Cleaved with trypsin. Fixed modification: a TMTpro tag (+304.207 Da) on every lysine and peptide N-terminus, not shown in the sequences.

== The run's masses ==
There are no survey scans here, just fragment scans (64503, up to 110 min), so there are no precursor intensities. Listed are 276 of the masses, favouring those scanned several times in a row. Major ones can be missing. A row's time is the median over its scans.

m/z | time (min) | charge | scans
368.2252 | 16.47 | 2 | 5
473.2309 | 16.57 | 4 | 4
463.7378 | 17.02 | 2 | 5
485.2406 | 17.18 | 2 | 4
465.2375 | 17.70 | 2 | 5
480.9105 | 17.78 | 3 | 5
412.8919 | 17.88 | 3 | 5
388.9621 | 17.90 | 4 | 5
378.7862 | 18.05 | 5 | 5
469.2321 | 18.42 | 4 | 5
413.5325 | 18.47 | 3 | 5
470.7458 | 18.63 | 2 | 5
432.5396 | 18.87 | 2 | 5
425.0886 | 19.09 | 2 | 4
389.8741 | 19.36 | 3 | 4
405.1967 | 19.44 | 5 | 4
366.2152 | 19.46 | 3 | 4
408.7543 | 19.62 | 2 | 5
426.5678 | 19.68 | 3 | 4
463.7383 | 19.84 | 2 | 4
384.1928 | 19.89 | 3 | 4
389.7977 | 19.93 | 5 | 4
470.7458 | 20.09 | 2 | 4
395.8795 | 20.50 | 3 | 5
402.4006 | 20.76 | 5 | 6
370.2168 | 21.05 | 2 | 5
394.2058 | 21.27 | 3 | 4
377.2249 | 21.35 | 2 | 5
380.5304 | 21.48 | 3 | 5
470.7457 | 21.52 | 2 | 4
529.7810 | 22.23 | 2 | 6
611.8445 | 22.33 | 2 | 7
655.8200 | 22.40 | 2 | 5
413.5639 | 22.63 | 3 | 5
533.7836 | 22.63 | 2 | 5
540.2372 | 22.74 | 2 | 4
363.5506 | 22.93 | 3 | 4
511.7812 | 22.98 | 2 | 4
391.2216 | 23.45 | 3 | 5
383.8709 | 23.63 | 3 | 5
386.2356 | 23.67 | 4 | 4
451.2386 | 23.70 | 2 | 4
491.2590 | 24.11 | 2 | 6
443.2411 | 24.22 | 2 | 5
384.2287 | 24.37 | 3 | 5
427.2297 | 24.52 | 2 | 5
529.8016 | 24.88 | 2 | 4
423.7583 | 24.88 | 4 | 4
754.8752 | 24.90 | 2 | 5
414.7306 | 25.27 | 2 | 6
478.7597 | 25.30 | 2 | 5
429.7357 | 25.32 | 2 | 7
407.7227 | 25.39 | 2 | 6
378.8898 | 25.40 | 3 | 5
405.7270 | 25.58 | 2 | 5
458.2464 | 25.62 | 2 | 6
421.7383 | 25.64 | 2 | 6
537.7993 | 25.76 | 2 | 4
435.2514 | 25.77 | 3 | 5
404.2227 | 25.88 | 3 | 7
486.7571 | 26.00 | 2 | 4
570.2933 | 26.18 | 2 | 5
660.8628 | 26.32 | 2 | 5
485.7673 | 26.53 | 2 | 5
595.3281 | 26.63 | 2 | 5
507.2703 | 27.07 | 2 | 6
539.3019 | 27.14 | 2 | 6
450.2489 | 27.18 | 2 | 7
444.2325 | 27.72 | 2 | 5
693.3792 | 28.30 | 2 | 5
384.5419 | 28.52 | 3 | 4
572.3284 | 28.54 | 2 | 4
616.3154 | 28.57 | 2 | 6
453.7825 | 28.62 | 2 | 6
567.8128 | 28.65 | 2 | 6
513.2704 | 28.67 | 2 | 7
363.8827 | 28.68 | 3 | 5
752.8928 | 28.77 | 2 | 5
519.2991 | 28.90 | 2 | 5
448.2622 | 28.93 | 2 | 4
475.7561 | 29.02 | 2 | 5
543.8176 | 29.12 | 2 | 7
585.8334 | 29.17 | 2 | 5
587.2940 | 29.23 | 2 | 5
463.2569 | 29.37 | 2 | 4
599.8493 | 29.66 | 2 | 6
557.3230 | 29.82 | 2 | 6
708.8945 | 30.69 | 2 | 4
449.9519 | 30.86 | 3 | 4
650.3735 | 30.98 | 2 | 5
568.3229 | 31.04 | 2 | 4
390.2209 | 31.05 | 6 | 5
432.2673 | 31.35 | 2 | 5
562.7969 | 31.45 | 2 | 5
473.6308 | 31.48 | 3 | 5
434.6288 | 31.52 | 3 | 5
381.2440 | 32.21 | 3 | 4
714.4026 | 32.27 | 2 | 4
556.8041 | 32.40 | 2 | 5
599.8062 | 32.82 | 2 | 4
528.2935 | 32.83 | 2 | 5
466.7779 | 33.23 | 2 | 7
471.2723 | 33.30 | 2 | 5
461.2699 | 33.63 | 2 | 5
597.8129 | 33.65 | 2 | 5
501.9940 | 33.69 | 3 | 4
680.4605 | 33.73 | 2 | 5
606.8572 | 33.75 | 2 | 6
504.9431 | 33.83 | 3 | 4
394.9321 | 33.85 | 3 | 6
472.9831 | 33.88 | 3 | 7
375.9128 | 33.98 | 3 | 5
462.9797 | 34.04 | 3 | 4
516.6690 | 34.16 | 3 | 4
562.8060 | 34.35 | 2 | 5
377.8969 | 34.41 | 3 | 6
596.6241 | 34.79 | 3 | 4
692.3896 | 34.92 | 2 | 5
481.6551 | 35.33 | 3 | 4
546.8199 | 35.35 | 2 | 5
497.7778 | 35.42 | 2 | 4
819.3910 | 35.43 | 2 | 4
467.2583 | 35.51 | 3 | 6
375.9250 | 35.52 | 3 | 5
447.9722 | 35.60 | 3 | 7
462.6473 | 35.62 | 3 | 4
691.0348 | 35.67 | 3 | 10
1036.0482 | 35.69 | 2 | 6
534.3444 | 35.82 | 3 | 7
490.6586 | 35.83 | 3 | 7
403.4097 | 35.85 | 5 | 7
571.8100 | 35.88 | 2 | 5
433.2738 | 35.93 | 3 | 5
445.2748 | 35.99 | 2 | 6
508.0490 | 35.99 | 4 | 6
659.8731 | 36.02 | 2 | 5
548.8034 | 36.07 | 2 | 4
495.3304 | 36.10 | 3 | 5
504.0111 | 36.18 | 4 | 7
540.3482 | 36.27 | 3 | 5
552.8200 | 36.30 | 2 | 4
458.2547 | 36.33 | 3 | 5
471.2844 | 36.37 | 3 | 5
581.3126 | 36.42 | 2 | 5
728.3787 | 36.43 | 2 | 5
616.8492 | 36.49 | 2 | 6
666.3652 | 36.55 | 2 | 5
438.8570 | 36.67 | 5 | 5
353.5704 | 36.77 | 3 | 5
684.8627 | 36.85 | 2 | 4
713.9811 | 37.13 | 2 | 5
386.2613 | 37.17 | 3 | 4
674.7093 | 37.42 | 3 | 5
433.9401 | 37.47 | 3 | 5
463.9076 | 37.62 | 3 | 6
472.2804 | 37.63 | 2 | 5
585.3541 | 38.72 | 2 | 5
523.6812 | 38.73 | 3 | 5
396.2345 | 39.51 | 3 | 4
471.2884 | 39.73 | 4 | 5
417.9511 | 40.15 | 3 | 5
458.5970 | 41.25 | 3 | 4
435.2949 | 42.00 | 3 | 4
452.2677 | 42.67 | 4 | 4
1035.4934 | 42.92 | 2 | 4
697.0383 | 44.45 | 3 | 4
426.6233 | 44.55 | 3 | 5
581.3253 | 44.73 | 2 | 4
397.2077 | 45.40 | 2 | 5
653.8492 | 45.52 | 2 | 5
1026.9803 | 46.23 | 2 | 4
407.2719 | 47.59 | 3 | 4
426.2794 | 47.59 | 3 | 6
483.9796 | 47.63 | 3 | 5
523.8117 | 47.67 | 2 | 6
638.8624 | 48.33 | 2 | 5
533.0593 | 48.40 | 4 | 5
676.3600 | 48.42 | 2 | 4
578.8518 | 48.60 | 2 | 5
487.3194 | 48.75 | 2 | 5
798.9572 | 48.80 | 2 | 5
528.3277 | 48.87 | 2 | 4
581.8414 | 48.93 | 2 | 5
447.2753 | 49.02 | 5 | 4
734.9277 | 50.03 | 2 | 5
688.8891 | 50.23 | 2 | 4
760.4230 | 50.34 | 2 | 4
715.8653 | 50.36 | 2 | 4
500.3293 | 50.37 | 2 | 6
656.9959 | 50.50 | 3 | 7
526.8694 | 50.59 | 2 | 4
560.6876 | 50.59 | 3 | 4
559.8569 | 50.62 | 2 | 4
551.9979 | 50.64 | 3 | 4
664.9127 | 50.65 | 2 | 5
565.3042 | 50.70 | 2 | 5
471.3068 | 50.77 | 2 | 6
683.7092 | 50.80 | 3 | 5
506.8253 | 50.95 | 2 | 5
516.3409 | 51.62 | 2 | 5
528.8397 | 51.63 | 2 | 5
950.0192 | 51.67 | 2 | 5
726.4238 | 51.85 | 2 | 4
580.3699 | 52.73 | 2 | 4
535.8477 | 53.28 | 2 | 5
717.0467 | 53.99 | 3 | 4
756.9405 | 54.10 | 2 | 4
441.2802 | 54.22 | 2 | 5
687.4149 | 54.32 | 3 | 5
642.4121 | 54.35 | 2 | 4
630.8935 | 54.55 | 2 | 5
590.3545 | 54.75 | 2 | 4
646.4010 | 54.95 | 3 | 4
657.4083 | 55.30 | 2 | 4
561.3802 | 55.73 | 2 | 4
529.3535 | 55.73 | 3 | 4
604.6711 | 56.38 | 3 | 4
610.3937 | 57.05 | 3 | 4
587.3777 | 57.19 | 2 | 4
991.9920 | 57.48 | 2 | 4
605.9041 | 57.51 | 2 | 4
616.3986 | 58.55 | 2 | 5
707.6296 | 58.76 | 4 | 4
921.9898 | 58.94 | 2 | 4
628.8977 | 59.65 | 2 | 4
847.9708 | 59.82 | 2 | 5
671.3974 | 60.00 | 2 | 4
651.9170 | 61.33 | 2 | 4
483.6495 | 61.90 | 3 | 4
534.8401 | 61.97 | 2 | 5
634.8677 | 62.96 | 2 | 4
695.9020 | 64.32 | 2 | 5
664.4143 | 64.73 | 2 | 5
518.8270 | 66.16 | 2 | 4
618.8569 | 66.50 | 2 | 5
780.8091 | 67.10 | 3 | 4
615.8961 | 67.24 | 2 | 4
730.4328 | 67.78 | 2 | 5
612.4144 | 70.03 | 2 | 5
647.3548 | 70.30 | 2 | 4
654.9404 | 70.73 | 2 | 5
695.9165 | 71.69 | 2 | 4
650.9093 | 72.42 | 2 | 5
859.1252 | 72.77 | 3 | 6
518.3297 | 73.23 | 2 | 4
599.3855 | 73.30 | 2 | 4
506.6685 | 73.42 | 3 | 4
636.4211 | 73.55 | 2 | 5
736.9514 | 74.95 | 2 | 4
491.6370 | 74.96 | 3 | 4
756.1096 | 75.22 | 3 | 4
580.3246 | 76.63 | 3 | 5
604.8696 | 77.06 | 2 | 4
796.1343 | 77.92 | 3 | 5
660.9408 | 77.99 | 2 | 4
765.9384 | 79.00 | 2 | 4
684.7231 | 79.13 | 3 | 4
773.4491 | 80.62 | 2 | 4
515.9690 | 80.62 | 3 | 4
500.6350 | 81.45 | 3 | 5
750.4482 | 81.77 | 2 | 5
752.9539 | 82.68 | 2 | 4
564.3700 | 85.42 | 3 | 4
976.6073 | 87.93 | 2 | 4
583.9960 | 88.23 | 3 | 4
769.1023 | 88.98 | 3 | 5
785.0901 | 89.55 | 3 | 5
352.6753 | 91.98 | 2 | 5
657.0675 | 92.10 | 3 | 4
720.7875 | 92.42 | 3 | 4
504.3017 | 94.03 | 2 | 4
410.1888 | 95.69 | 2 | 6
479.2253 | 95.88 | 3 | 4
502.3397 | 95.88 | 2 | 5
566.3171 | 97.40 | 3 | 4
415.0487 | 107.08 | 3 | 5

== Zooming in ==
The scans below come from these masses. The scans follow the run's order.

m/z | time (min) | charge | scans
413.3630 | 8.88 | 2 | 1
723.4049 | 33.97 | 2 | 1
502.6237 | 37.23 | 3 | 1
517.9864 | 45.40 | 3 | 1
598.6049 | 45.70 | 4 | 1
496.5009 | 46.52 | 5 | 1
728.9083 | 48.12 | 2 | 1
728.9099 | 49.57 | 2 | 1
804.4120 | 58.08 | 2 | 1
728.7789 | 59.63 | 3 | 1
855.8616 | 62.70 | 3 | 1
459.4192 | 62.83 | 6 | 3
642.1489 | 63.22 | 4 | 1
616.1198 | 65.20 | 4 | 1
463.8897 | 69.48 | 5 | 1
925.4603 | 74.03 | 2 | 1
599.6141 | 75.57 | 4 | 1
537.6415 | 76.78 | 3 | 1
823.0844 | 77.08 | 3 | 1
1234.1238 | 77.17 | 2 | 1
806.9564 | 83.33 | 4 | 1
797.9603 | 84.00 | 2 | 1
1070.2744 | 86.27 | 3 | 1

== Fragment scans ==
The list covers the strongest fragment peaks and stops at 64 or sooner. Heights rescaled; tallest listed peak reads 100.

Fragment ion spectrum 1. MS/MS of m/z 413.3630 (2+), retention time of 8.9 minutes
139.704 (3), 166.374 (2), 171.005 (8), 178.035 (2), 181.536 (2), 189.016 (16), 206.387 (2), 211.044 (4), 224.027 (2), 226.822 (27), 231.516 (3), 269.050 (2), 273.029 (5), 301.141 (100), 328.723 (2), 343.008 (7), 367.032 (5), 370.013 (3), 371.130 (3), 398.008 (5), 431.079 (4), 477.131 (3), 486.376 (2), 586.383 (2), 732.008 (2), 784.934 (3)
Matched peaks: no ion series assigned
First choice: no confident match

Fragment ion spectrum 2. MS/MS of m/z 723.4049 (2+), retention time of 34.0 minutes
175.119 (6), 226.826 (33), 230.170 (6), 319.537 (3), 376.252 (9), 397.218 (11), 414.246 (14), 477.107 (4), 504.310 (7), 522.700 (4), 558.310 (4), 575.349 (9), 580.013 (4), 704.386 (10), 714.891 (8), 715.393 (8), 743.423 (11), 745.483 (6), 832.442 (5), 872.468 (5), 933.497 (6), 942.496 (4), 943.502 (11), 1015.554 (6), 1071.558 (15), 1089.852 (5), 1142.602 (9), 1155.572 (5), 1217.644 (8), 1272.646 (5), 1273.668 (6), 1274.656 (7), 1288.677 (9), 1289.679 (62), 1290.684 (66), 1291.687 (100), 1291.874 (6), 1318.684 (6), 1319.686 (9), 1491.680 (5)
Matched peaks: 175.119: y1; 414.246: y4; 942.496: y9; 376.252: b1; 504.310: b2; 575.349: b3; 704.386: b4; 832.442: b5; 933.497: b6; 397.218: y4-NH3; 714.891: precursor-NH3++; 715.393: precursor-NH3++ isotope
First choice: AQAEQTVPAAR
Chance of being right: 0.99

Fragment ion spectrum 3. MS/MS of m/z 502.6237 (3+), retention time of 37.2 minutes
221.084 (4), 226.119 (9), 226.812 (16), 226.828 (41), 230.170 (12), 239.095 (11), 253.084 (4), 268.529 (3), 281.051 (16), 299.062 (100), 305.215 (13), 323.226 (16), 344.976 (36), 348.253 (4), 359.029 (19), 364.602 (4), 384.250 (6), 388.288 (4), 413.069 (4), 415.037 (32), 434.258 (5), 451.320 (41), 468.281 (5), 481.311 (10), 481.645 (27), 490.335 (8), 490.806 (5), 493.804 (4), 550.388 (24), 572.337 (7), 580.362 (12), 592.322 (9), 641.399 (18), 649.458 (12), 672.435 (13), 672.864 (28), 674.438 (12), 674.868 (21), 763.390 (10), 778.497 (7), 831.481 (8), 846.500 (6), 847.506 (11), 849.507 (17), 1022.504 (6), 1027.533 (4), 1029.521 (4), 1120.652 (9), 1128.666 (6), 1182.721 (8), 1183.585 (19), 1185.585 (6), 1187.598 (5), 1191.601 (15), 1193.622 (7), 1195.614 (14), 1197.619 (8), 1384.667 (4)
Matched peaks: no ion series assigned
First choice: no confident match

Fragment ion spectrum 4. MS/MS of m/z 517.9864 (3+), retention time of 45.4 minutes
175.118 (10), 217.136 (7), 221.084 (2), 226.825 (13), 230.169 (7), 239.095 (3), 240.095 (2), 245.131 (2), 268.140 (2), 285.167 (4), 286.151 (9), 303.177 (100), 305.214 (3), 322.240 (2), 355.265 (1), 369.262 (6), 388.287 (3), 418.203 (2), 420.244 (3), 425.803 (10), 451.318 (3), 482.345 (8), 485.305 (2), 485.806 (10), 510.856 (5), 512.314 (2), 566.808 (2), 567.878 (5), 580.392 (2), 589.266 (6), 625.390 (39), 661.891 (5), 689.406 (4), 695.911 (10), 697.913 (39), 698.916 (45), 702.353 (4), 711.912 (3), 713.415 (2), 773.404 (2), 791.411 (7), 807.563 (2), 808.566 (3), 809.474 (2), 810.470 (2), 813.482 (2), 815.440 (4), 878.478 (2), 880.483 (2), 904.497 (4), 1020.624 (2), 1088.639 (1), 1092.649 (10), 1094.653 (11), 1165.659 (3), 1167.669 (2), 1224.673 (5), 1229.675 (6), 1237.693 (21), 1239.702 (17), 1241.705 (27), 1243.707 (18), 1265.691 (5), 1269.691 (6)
Matched peaks: 175.118: y1; 303.177: y2; 418.203: y3; 589.266: y5; 702.353: y6; 815.440: y7; 369.262: b1++; 425.803: b2++; 482.345: b3++; 510.856: b4++; 567.878: b5++; 625.390: b6++; 285.167: y2-H2O; 286.151: y2-NH3; 512.314: precursor-NH3+++; 305.214: tag ion
First choice: KLLGNDQR
Chance of being right: 0.99

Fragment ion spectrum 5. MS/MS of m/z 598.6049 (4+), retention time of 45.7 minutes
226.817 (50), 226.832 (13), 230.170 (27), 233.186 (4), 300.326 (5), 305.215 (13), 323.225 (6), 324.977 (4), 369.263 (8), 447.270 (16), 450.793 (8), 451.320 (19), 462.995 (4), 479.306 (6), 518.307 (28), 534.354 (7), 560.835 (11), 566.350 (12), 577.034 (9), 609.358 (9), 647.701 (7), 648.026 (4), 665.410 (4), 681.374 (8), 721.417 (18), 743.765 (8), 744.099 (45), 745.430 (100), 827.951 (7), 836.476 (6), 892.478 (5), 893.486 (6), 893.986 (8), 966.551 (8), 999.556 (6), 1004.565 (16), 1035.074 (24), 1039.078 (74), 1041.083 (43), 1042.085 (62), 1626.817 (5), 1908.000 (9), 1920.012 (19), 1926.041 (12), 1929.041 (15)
Matched peaks: 451.320: y1; 566.350: y2; 681.374: y3; 827.951: y9++; 369.263: b1++; 450.793: b2++; 479.306: b3++; 560.835: b4++; 609.358: b8+++; 647.701: b9+++; 305.215: tag ion
First choice: KYGYTGKDDK
Chance of being right: 0.90

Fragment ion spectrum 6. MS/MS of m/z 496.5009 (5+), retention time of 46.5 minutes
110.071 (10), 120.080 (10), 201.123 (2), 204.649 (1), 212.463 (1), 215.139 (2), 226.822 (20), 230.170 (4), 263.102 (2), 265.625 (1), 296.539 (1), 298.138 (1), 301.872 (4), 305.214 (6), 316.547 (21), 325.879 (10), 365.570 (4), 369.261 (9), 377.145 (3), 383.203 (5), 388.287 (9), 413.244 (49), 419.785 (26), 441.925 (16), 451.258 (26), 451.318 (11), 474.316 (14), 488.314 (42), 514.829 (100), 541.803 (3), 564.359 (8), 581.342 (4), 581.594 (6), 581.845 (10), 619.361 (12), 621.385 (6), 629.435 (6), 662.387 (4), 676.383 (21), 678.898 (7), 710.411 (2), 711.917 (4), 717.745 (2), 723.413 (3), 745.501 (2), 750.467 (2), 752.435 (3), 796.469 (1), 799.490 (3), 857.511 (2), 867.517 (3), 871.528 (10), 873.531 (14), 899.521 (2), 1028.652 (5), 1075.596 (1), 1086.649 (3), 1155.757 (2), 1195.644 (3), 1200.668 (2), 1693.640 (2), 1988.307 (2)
Matched peaks: 1028.652: y6; 514.829: y6++; 564.359: y7++; 621.385: y8++; 678.898: y9++; 752.435: y10++; 369.261: b1++; 419.785: b2++; 488.314: b3++; 325.879: b3+++; 619.361: b5++; 413.244: b5+++; 676.383: b6++; 451.258: b6+++; 383.203: y3-NH3; 263.102: internal-FD; 377.145: internal-FDN; 110.071: imm. H; 120.080: imm. F; 305.214: tag ion
First choice: KTHFDNVPVKPQR
Chance of being right: 0.99

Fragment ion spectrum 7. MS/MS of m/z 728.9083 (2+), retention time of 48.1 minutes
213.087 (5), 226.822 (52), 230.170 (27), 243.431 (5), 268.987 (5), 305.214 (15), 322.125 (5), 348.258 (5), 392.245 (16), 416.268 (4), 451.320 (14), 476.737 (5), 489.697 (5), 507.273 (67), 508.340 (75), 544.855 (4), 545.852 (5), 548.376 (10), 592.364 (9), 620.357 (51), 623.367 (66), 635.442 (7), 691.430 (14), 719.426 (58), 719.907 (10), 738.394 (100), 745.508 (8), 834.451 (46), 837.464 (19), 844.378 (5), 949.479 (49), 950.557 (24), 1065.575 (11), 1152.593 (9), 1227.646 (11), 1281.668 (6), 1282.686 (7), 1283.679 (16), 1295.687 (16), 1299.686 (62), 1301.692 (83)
Matched peaks: 451.320: y1; 508.340: y2; 623.367: y3; 738.394: y4; 837.464: y5; 1065.575: y7; 392.245: b1; 507.273: b2; 620.357: b3; 719.426: b4; 834.451: b5; 949.479: b6; 592.364: a3; 691.430: a4; 719.907: precursor-H2O++; 305.214: tag ion
First choice: SDLVN[+0.9840]DGK
Chance of being right: 0.99

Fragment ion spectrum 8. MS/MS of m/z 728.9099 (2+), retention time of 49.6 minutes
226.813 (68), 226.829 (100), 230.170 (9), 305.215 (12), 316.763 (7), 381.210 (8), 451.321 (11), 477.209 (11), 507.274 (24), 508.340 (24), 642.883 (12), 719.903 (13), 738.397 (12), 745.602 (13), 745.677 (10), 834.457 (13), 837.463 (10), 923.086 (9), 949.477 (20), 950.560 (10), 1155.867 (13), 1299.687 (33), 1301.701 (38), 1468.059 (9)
Same precursor as scan 7. The peaks in common include scan 7's b2, b5, b6, y1, y2, y4 and y5.
Matched peaks: 451.321: y1; 508.340: y2; 738.397: y4; 837.463: y5; 950.560: y6; 507.274: b2; 834.457: b5; 949.477: b6; 719.903: precursor-H2O++; 305.215: tag ion
First choice: SDLVN[+0.9840]DGK
Chance of being right: 0.99

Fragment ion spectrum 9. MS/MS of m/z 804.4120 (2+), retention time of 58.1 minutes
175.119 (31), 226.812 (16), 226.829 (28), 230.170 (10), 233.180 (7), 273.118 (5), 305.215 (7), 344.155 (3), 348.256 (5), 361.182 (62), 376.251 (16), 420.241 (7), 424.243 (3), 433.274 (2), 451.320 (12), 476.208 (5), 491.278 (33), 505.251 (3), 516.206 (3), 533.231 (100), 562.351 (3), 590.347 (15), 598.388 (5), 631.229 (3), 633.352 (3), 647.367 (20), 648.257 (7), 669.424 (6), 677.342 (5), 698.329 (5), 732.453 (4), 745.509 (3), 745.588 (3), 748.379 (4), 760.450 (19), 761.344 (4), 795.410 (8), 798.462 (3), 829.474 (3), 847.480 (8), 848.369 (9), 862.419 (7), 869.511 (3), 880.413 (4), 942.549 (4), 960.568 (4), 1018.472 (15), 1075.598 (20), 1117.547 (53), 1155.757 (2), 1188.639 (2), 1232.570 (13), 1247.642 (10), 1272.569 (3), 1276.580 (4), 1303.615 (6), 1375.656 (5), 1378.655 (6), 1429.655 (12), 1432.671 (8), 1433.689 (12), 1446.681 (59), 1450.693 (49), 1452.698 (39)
Matched peaks: 175.119: y1; 361.182: y3; 476.208: y4; 533.231: y5; 648.257: y6; 761.344: y7; 848.369: y8; 1018.472: y10; 1117.547: y11; 1232.570: y12; 376.251: b1; 491.278: b2; 590.347: b3; 647.367: b4; 760.450: b5; 847.480: b6; 960.568: b7; 1075.598: b8; 1247.642: b10; 273.118: y2-NH3; 344.155: y3-NH3; 516.206: y5-NH3; 631.229: y6-NH3; 829.474: b6-H2O; 942.549: b7-H2O; 348.256: a1; 562.351: a3; 732.453: a5; 795.410: precursor-H2O++; 305.215: tag ion
First choice: ADVGISLDGDADR
Chance of being right: 0.99

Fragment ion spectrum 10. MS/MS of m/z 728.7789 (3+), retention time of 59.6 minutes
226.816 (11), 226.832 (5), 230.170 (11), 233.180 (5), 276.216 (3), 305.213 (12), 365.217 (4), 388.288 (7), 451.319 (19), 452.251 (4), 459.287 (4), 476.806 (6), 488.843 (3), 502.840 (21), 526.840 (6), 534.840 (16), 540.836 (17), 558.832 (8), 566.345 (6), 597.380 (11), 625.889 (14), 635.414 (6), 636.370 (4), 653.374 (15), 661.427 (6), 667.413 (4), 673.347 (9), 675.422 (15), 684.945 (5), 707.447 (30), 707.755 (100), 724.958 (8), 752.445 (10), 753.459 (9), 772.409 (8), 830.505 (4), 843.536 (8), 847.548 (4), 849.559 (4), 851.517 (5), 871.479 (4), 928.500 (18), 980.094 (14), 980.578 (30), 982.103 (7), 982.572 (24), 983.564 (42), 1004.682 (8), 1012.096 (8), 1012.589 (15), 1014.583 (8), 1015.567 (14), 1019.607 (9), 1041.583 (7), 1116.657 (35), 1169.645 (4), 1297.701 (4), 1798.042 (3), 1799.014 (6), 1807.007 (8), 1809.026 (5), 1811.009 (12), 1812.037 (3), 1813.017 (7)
Matched peaks: 451.319: y1; 566.345: y2; 653.374: y3; 752.445: y4; 851.517: y5; 1019.607: y7; 1116.657: y8; 558.832: y8++; 452.251: b1; 636.370: b3; 534.840: b4++; 667.413: b7++; 459.287: b2-CH4SO; 707.447: precursor-CH4SO+++; 305.213: tag ion
First choice: M[+15.9949]ALKPPAVVSDK
Chance of being right: 0.99

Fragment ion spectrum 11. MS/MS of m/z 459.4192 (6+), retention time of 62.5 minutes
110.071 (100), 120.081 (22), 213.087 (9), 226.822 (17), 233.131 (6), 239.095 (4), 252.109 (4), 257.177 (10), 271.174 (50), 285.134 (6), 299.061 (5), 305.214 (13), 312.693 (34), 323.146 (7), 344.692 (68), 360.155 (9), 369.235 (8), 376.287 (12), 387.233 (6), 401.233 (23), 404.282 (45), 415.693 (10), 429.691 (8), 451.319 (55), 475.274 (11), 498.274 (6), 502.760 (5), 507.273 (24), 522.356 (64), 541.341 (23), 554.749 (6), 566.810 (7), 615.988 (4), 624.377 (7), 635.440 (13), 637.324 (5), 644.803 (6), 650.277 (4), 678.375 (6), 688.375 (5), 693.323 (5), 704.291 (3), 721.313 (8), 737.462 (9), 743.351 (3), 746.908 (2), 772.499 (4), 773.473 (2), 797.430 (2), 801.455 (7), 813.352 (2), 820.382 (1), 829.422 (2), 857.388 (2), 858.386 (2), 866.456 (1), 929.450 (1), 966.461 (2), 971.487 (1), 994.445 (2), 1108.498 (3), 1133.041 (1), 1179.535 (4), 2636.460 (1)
Matched peaks: 451.319: y1; 522.356: y2; 635.440: y3; 772.499: y4; 678.375: y9++; 746.908: y10++; 498.274: y10+++; 404.282: b1; 541.341: b2; 271.174: b2++; 688.375: b3; 344.692: b3++; 801.455: b4; 401.233: b4++; 507.273: b6++; 829.422: b11++; 624.377: b3-CH4SO; 737.462: b4-CH4SO; 376.287: a1; 213.087: internal-PD; 252.109: internal-NH; 285.134: internal-HF; 323.146: internal-HNA; 360.155: internal-PDF; 743.351: internal-PDFVHF; 110.071: imm. H; 120.081: imm. F; 305.214: tag ion
First choice: VHM[+15.9949]LPDFVHFNHNAHIAK
Chance of being right: 0.99

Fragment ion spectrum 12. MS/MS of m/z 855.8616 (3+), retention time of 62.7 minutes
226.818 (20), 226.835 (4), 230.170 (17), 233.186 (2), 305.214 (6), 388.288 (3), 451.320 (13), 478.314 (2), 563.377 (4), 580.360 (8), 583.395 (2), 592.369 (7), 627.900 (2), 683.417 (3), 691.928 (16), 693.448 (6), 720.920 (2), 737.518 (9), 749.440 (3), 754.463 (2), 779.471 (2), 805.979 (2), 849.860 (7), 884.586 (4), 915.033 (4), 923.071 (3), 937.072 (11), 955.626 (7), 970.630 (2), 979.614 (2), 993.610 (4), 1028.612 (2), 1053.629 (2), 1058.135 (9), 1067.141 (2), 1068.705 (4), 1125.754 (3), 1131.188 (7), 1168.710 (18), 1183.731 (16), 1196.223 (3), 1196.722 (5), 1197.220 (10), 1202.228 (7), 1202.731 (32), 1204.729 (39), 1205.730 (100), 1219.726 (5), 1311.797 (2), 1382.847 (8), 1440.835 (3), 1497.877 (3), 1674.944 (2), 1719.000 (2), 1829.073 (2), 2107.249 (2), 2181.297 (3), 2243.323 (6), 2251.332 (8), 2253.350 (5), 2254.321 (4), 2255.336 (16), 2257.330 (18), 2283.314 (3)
Matched peaks: 451.320: y1; 580.360: y2; 693.448: y3; 1125.754: y4; 563.377: y4++; 627.900: y5++; 1382.847: y6; 691.928: y6++; 1497.877: y7; 749.440: y7++; 805.979: y8++; 1829.073: y10; 915.033: y10++; 737.518: b1; 884.586: b2; 955.626: b3; 478.314: b3++; 1068.705: b4; 1183.731: b5; 592.369: b5++; 1311.797: b6; 1440.835: b7; 720.920: b7++; 937.072: b8++; 993.610: b9++; 1058.135: b10++; 683.417: y6-NH3++; 849.860: precursor-H2O+++; 305.214: tag ion
First choice: KFAIDQEKLEK
Chance of being right: 0.99

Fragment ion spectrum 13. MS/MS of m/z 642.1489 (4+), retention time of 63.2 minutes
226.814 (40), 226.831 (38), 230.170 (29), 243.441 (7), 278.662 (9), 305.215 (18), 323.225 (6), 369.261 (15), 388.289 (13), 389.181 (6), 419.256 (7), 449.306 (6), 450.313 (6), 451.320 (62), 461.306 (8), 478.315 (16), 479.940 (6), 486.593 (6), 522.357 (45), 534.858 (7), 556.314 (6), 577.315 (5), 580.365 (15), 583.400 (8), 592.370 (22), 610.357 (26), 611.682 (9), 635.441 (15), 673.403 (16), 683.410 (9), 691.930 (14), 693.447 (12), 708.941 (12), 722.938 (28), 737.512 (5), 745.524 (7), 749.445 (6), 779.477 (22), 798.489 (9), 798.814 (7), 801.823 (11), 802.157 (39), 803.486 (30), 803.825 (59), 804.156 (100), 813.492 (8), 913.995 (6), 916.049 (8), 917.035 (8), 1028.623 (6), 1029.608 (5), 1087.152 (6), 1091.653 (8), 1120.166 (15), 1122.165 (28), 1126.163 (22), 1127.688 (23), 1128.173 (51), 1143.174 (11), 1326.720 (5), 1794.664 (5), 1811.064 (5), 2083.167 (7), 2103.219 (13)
The same neutral mass as scan 12, in a different charge state. The peaks in common include scan 12's b1, b3++, b5++, y1, y2, y3, y6++ and y7++.
Matched peaks: 451.320: y1; 580.365: y2; 693.447: y3; 691.930: y6++; 749.445: y7++; 610.357: y10+++; 737.512: b1; 369.261: b1++; 478.315: b3++; 534.858: b4++; 592.370: b5++; 683.410: y6-NH3++; 1811.064: y10-H2O; 305.215: tag ion
First choice: KFAIDQEKLEK
Chance of being right: 0.99

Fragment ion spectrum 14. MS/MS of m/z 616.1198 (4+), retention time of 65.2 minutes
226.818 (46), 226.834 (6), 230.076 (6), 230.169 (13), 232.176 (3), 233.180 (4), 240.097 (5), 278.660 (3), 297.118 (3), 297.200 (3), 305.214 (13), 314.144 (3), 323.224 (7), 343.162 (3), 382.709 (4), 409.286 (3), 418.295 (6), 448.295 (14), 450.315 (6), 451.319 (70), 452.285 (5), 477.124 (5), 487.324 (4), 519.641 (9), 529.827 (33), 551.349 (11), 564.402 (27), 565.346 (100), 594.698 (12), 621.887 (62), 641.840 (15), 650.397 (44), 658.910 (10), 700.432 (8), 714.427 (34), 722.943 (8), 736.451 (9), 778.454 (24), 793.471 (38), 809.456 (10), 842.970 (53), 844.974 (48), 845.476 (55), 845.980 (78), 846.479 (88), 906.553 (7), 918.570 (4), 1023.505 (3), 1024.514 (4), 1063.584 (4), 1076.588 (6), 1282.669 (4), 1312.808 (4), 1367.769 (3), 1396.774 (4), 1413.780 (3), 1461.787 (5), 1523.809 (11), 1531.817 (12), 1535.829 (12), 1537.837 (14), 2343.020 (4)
Matched peaks: 451.319: y1; 564.402: y2; 736.451: y4; 793.471: y5; 906.553: y6; 448.295: b3++; 529.827: b4++; 565.346: b5++; 621.887: b6++; 650.397: b7++; 714.427: b8++; 778.454: b9++; 230.076: internal-GGN[+0.9840]; 314.144: internal-GQQ; 343.162: internal-IGGN[+0.9840]; 305.214: tag ion
First choice: KASYAIGQQIGGN[+0.9840]LK
Chance of being right: 0.95

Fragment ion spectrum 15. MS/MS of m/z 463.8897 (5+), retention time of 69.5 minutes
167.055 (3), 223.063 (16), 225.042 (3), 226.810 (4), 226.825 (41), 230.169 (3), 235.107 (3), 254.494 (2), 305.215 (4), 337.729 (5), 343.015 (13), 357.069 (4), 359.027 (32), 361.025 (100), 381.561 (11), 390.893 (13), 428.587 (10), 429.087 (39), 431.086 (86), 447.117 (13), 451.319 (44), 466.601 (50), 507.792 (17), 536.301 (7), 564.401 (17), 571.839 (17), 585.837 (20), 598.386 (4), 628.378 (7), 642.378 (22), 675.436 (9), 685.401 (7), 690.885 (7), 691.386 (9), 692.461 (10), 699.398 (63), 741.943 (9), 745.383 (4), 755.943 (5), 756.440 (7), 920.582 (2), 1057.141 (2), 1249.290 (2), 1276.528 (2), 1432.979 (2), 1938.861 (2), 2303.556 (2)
Matched peaks: 451.319: y1; 564.401: y2; 692.461: y3; 507.792: b6++; 536.301: b7++; 585.837: b8++; 390.893: b8+++; 642.378: b9++; 428.587: b9+++; 699.398: b10++; 466.601: b10+++; 755.943: b11++; 675.436: y3-NH3; 690.885: b10-NH3++; 305.215: tag ion; 691.386: b10-NH3++ isotope; 756.440: b11++ isotope
First choice: RRPANDGVINLIQIK
Chance of being right: 0.99

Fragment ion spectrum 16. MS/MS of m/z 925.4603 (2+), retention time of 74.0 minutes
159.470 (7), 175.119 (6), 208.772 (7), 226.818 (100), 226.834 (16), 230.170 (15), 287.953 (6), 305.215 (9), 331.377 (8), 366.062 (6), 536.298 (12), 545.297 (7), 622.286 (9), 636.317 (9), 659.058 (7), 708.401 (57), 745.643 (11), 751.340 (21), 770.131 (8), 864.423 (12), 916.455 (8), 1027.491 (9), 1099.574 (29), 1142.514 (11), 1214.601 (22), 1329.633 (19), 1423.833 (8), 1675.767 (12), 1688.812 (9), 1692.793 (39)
Matched peaks: 175.119: y1; 708.401: y6; 1099.574: y9; 1214.601: y10; 1329.633: y11; 636.317: b3; 751.340: b4; 864.423: b5; 1027.491: b6; 1142.514: b7; 916.455: precursor-H2O++; 305.215: tag ion
First choice: TDDDLYDTVIGYR
Chance of being right: 0.99

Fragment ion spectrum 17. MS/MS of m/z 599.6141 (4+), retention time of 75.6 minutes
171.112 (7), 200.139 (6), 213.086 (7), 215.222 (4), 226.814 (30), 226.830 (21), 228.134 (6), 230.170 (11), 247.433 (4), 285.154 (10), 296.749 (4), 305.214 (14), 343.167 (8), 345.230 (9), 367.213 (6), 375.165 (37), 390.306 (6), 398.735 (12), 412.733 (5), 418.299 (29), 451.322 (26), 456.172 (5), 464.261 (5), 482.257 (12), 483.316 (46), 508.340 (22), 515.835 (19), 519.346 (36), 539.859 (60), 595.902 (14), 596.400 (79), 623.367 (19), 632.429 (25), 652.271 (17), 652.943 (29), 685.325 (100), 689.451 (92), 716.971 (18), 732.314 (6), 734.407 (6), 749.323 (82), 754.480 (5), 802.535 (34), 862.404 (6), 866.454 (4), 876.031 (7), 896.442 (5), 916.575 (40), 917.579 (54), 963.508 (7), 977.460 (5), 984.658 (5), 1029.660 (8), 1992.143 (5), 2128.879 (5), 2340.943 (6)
Matched peaks: 451.322: y1; 508.340: y2; 623.367: y3; 866.454: y5; 963.508: y6; 482.257: y6++; 418.299: b1; 483.316: b3++; 539.859: b4++; 596.400: b5++; 652.943: b6++; 716.971: b7++; 367.213: y4-H2O++; 390.306: a1; 456.172: internal-PDQD; 305.214: tag ion
First choice: IKDLILQPDQDGK
Chance of being right: 0.99

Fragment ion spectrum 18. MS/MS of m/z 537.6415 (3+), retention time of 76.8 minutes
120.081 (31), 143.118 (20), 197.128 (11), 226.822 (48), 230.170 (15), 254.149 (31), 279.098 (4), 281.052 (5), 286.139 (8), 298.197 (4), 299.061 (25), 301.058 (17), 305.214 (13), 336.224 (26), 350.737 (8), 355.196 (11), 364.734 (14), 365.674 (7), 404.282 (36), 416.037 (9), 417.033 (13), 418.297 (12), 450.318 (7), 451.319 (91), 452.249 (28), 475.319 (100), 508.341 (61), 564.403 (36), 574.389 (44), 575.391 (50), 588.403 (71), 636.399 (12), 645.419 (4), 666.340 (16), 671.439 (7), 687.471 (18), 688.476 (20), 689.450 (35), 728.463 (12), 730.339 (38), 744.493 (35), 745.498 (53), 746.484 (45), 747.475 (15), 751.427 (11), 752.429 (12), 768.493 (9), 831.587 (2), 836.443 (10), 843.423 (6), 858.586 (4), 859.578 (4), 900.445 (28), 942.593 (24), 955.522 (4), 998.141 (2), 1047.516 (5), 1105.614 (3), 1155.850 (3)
Matched peaks: 451.319: y1; 564.403: y2; 768.493: y4; 452.249: b1; 730.339: b3; 843.423: b4; 900.445: b5; 1047.516: b6; 666.340: b3-CH4SO; 836.443: b5-CH4SO; 286.139: internal-DLG; 120.081: imm. F; 305.214: tag ion
First choice: M[+15.9949]YDLGFIK
Chance of being right: 0.99

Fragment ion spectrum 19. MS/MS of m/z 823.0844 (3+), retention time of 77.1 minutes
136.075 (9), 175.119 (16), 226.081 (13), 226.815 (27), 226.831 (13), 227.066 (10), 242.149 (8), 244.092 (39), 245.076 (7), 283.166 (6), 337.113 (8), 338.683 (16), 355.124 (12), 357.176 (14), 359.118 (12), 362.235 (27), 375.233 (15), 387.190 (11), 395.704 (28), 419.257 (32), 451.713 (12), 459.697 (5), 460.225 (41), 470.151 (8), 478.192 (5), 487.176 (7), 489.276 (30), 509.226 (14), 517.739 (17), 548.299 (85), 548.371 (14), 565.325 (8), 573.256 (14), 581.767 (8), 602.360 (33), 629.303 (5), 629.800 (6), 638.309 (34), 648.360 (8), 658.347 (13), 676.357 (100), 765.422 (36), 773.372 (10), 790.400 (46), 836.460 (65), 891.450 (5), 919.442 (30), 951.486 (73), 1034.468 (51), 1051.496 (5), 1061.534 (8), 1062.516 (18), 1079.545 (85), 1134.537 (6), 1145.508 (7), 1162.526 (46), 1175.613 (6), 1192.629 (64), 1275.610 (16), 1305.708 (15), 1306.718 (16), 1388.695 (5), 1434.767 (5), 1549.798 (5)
Matched peaks: 175.119: y1; 375.233: y3; 489.276: y4; 602.360: y5; 765.422: y6; 836.460: y7; 951.486: y8; 1079.545: y9; 1192.629: y10; 1305.708: y11; 362.235: b1; 419.257: b2; 548.299: b3; 676.357: b4; 790.400: b5; 919.442: b6; 1034.468: b7; 1162.526: b8; 1275.610: b9; 1388.695: b10; 1061.534: y9-H2O; 1062.516: y9-NH3; 1175.613: y10-NH3; 658.347: b4-H2O; 773.372: b5-NH3; 1145.508: b8-NH3; 648.360: a4; 891.450: a6; 1134.537: a8; 226.081: internal-NE-H2O; 227.066: internal-ED-H2O; 242.149: internal-QL; 244.092: internal-NE; 245.076: internal-ED; 357.176: internal-DQL; 359.118: internal-NED; 478.192: internal-QDAY; 487.176: internal-QNED; 136.075: imm. Y; 1306.718: y11 isotope
First choice: GGEQNEDQLLQDAYLNSLR
Chance of being right: 0.99

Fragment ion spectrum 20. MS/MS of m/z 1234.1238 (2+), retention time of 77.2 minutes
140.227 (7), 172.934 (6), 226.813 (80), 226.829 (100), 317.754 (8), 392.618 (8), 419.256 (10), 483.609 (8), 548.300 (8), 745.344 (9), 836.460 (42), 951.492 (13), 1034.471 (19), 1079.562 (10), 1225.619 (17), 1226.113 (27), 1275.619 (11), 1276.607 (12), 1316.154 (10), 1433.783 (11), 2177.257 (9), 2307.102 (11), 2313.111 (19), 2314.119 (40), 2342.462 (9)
The same neutral mass as scan 19, at another charge and at about the same time. Recurring here: scan 19's b2, b3, b7, b9, y7, y8 and y9.
Matched peaks: 836.460: y7; 951.492: y8; 1079.562: y9; 1433.783: y12; 419.256: b2; 548.300: b3; 1034.471: b7; 1275.619: b9; 1225.619: precursor-NH3++; 1226.113: precursor-NH3++ isotope
First choice: GGEQNEDQLLQDAYLNSLR
Chance of being right: 0.90

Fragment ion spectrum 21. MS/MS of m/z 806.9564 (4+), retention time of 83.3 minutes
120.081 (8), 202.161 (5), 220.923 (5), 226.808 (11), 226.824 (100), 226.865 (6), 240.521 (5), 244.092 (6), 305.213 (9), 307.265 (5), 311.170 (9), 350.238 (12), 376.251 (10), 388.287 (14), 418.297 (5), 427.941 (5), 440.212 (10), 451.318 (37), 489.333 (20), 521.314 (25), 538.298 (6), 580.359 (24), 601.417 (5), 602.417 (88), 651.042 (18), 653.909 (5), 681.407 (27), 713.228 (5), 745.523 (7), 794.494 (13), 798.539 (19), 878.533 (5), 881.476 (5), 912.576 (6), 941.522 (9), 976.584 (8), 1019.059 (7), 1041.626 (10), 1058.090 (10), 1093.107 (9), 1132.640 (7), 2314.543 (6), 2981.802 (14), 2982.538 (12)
Matched peaks: 451.318: y1; 580.359: y2; 681.407: y3; 794.494: y4; 941.522: y5; 1019.059: y12++; 376.251: b1; 489.333: b2; 602.417: b3; 798.539: b5; 912.576: b6; 1041.626: b7; 1093.107: b14++; 244.092: internal-NE; 311.170: internal-PVN; 440.212: internal-PVNE; 120.081: imm. F; 305.213: tag ion
First choice: AILPVNEFSENKYAVM[+15.9949]LTEK
Chance of being right: 0.99

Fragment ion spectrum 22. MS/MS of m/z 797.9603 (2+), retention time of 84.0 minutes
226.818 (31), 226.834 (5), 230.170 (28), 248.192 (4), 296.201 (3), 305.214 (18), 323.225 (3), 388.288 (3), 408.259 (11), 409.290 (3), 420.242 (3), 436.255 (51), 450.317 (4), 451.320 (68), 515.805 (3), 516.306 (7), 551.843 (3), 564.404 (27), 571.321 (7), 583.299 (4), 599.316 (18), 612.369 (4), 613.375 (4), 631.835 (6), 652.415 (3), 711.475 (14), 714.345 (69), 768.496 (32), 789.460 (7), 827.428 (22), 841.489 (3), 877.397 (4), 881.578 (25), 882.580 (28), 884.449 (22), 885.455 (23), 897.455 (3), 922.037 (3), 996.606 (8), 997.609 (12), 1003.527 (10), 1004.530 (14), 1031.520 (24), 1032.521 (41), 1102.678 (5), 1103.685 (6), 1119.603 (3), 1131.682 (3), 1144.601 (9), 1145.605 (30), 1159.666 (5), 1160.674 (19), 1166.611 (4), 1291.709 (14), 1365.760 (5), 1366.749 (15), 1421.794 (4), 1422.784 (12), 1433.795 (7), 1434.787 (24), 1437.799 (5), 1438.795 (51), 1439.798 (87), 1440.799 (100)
Relative to scan 18, the neutral mass is about 16.00 Da lighter. The peaks in common include scan 18's y1, y2 and y4. Moved by the same mass: that scan's b1 to 436.255, b3 to 714.345, b4 to 827.428, b5 to 884.449, b6 to 1031.520.
Matched peaks: 451.320: y1; 564.404: y2; 711.475: y3; 768.496: y4; 881.578: y5; 996.606: y6; 1159.666: y7; 436.255: b1; 599.316: b2; 714.345: b3; 827.428: b4; 884.449: b5; 1031.520: b6; 1144.601: b7; 408.259: a1; 571.321: a2; 1003.527: a6; 305.214: tag ion; 885.455: b5 isotope
First choice: MYDLGFIK
Chance of being right: 0.99

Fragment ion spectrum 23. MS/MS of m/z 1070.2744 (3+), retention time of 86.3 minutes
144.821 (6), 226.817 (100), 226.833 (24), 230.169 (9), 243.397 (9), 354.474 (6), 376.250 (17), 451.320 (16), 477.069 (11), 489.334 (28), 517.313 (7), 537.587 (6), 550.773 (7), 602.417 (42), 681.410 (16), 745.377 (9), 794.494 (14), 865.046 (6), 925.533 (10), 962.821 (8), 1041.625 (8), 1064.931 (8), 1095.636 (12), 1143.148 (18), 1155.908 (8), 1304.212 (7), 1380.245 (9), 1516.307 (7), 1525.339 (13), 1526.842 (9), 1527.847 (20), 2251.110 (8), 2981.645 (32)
Against scan 21, this peptide measures about 16.00 Da lighter. The peaks in common include scan 21's b1, b2, b3, b7, y1, y3 and y4. Shifted by that mass: that scan's y5 to 925.533.
Matched peaks: 451.320: y1; 681.410: y3; 794.494: y4; 925.533: y5; 1095.636: y7; 1304.212: y17++; 376.250: b1; 489.334: b2; 602.417: b3; 1041.625: b7
First choice: AILPVNEFSENKYAVMLTEK
Chance of being right: 0.90

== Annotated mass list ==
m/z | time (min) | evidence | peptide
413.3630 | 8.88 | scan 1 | no label
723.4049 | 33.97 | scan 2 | AQAEQTVPAAR
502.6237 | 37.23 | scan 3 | no label
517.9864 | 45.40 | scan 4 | KLLGNDQR
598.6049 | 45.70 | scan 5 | KYGYTGKDDK
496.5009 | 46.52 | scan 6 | KTHFDNVPVKPQR
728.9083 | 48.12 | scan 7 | SDLVN[+0.9840]DGK
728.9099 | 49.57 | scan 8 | SDLVN[+0.9840]DGK
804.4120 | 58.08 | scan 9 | ADVGISLDGDADR
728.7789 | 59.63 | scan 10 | M[+15.9949]ALKPPAVVSDK
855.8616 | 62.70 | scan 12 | KFAIDQEKLEK
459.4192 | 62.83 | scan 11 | VHM[+15.9949]LPDFVHFNHNAHIAK
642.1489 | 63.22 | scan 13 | KFAIDQEKLEK
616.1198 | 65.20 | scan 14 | KASYAIGQQIGGN[+0.9840]LK
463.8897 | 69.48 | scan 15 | RRPANDGVINLIQIK
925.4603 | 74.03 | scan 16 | TDDDLYDTVIGYR
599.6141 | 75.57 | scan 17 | IKDLILQPDQDGK
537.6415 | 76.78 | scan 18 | M[+15.9949]YDLGFIK
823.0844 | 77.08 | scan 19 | GGEQNEDQLLQDAYLNSLR
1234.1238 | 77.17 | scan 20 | GGEQNEDQLLQDAYLNSLR
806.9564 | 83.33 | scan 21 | AILPVNEFSENKYAVM[+15.9949]LTEK
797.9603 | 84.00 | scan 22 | MYDLGFIK
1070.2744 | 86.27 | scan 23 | AILPVNEFSENKYAVMLTEK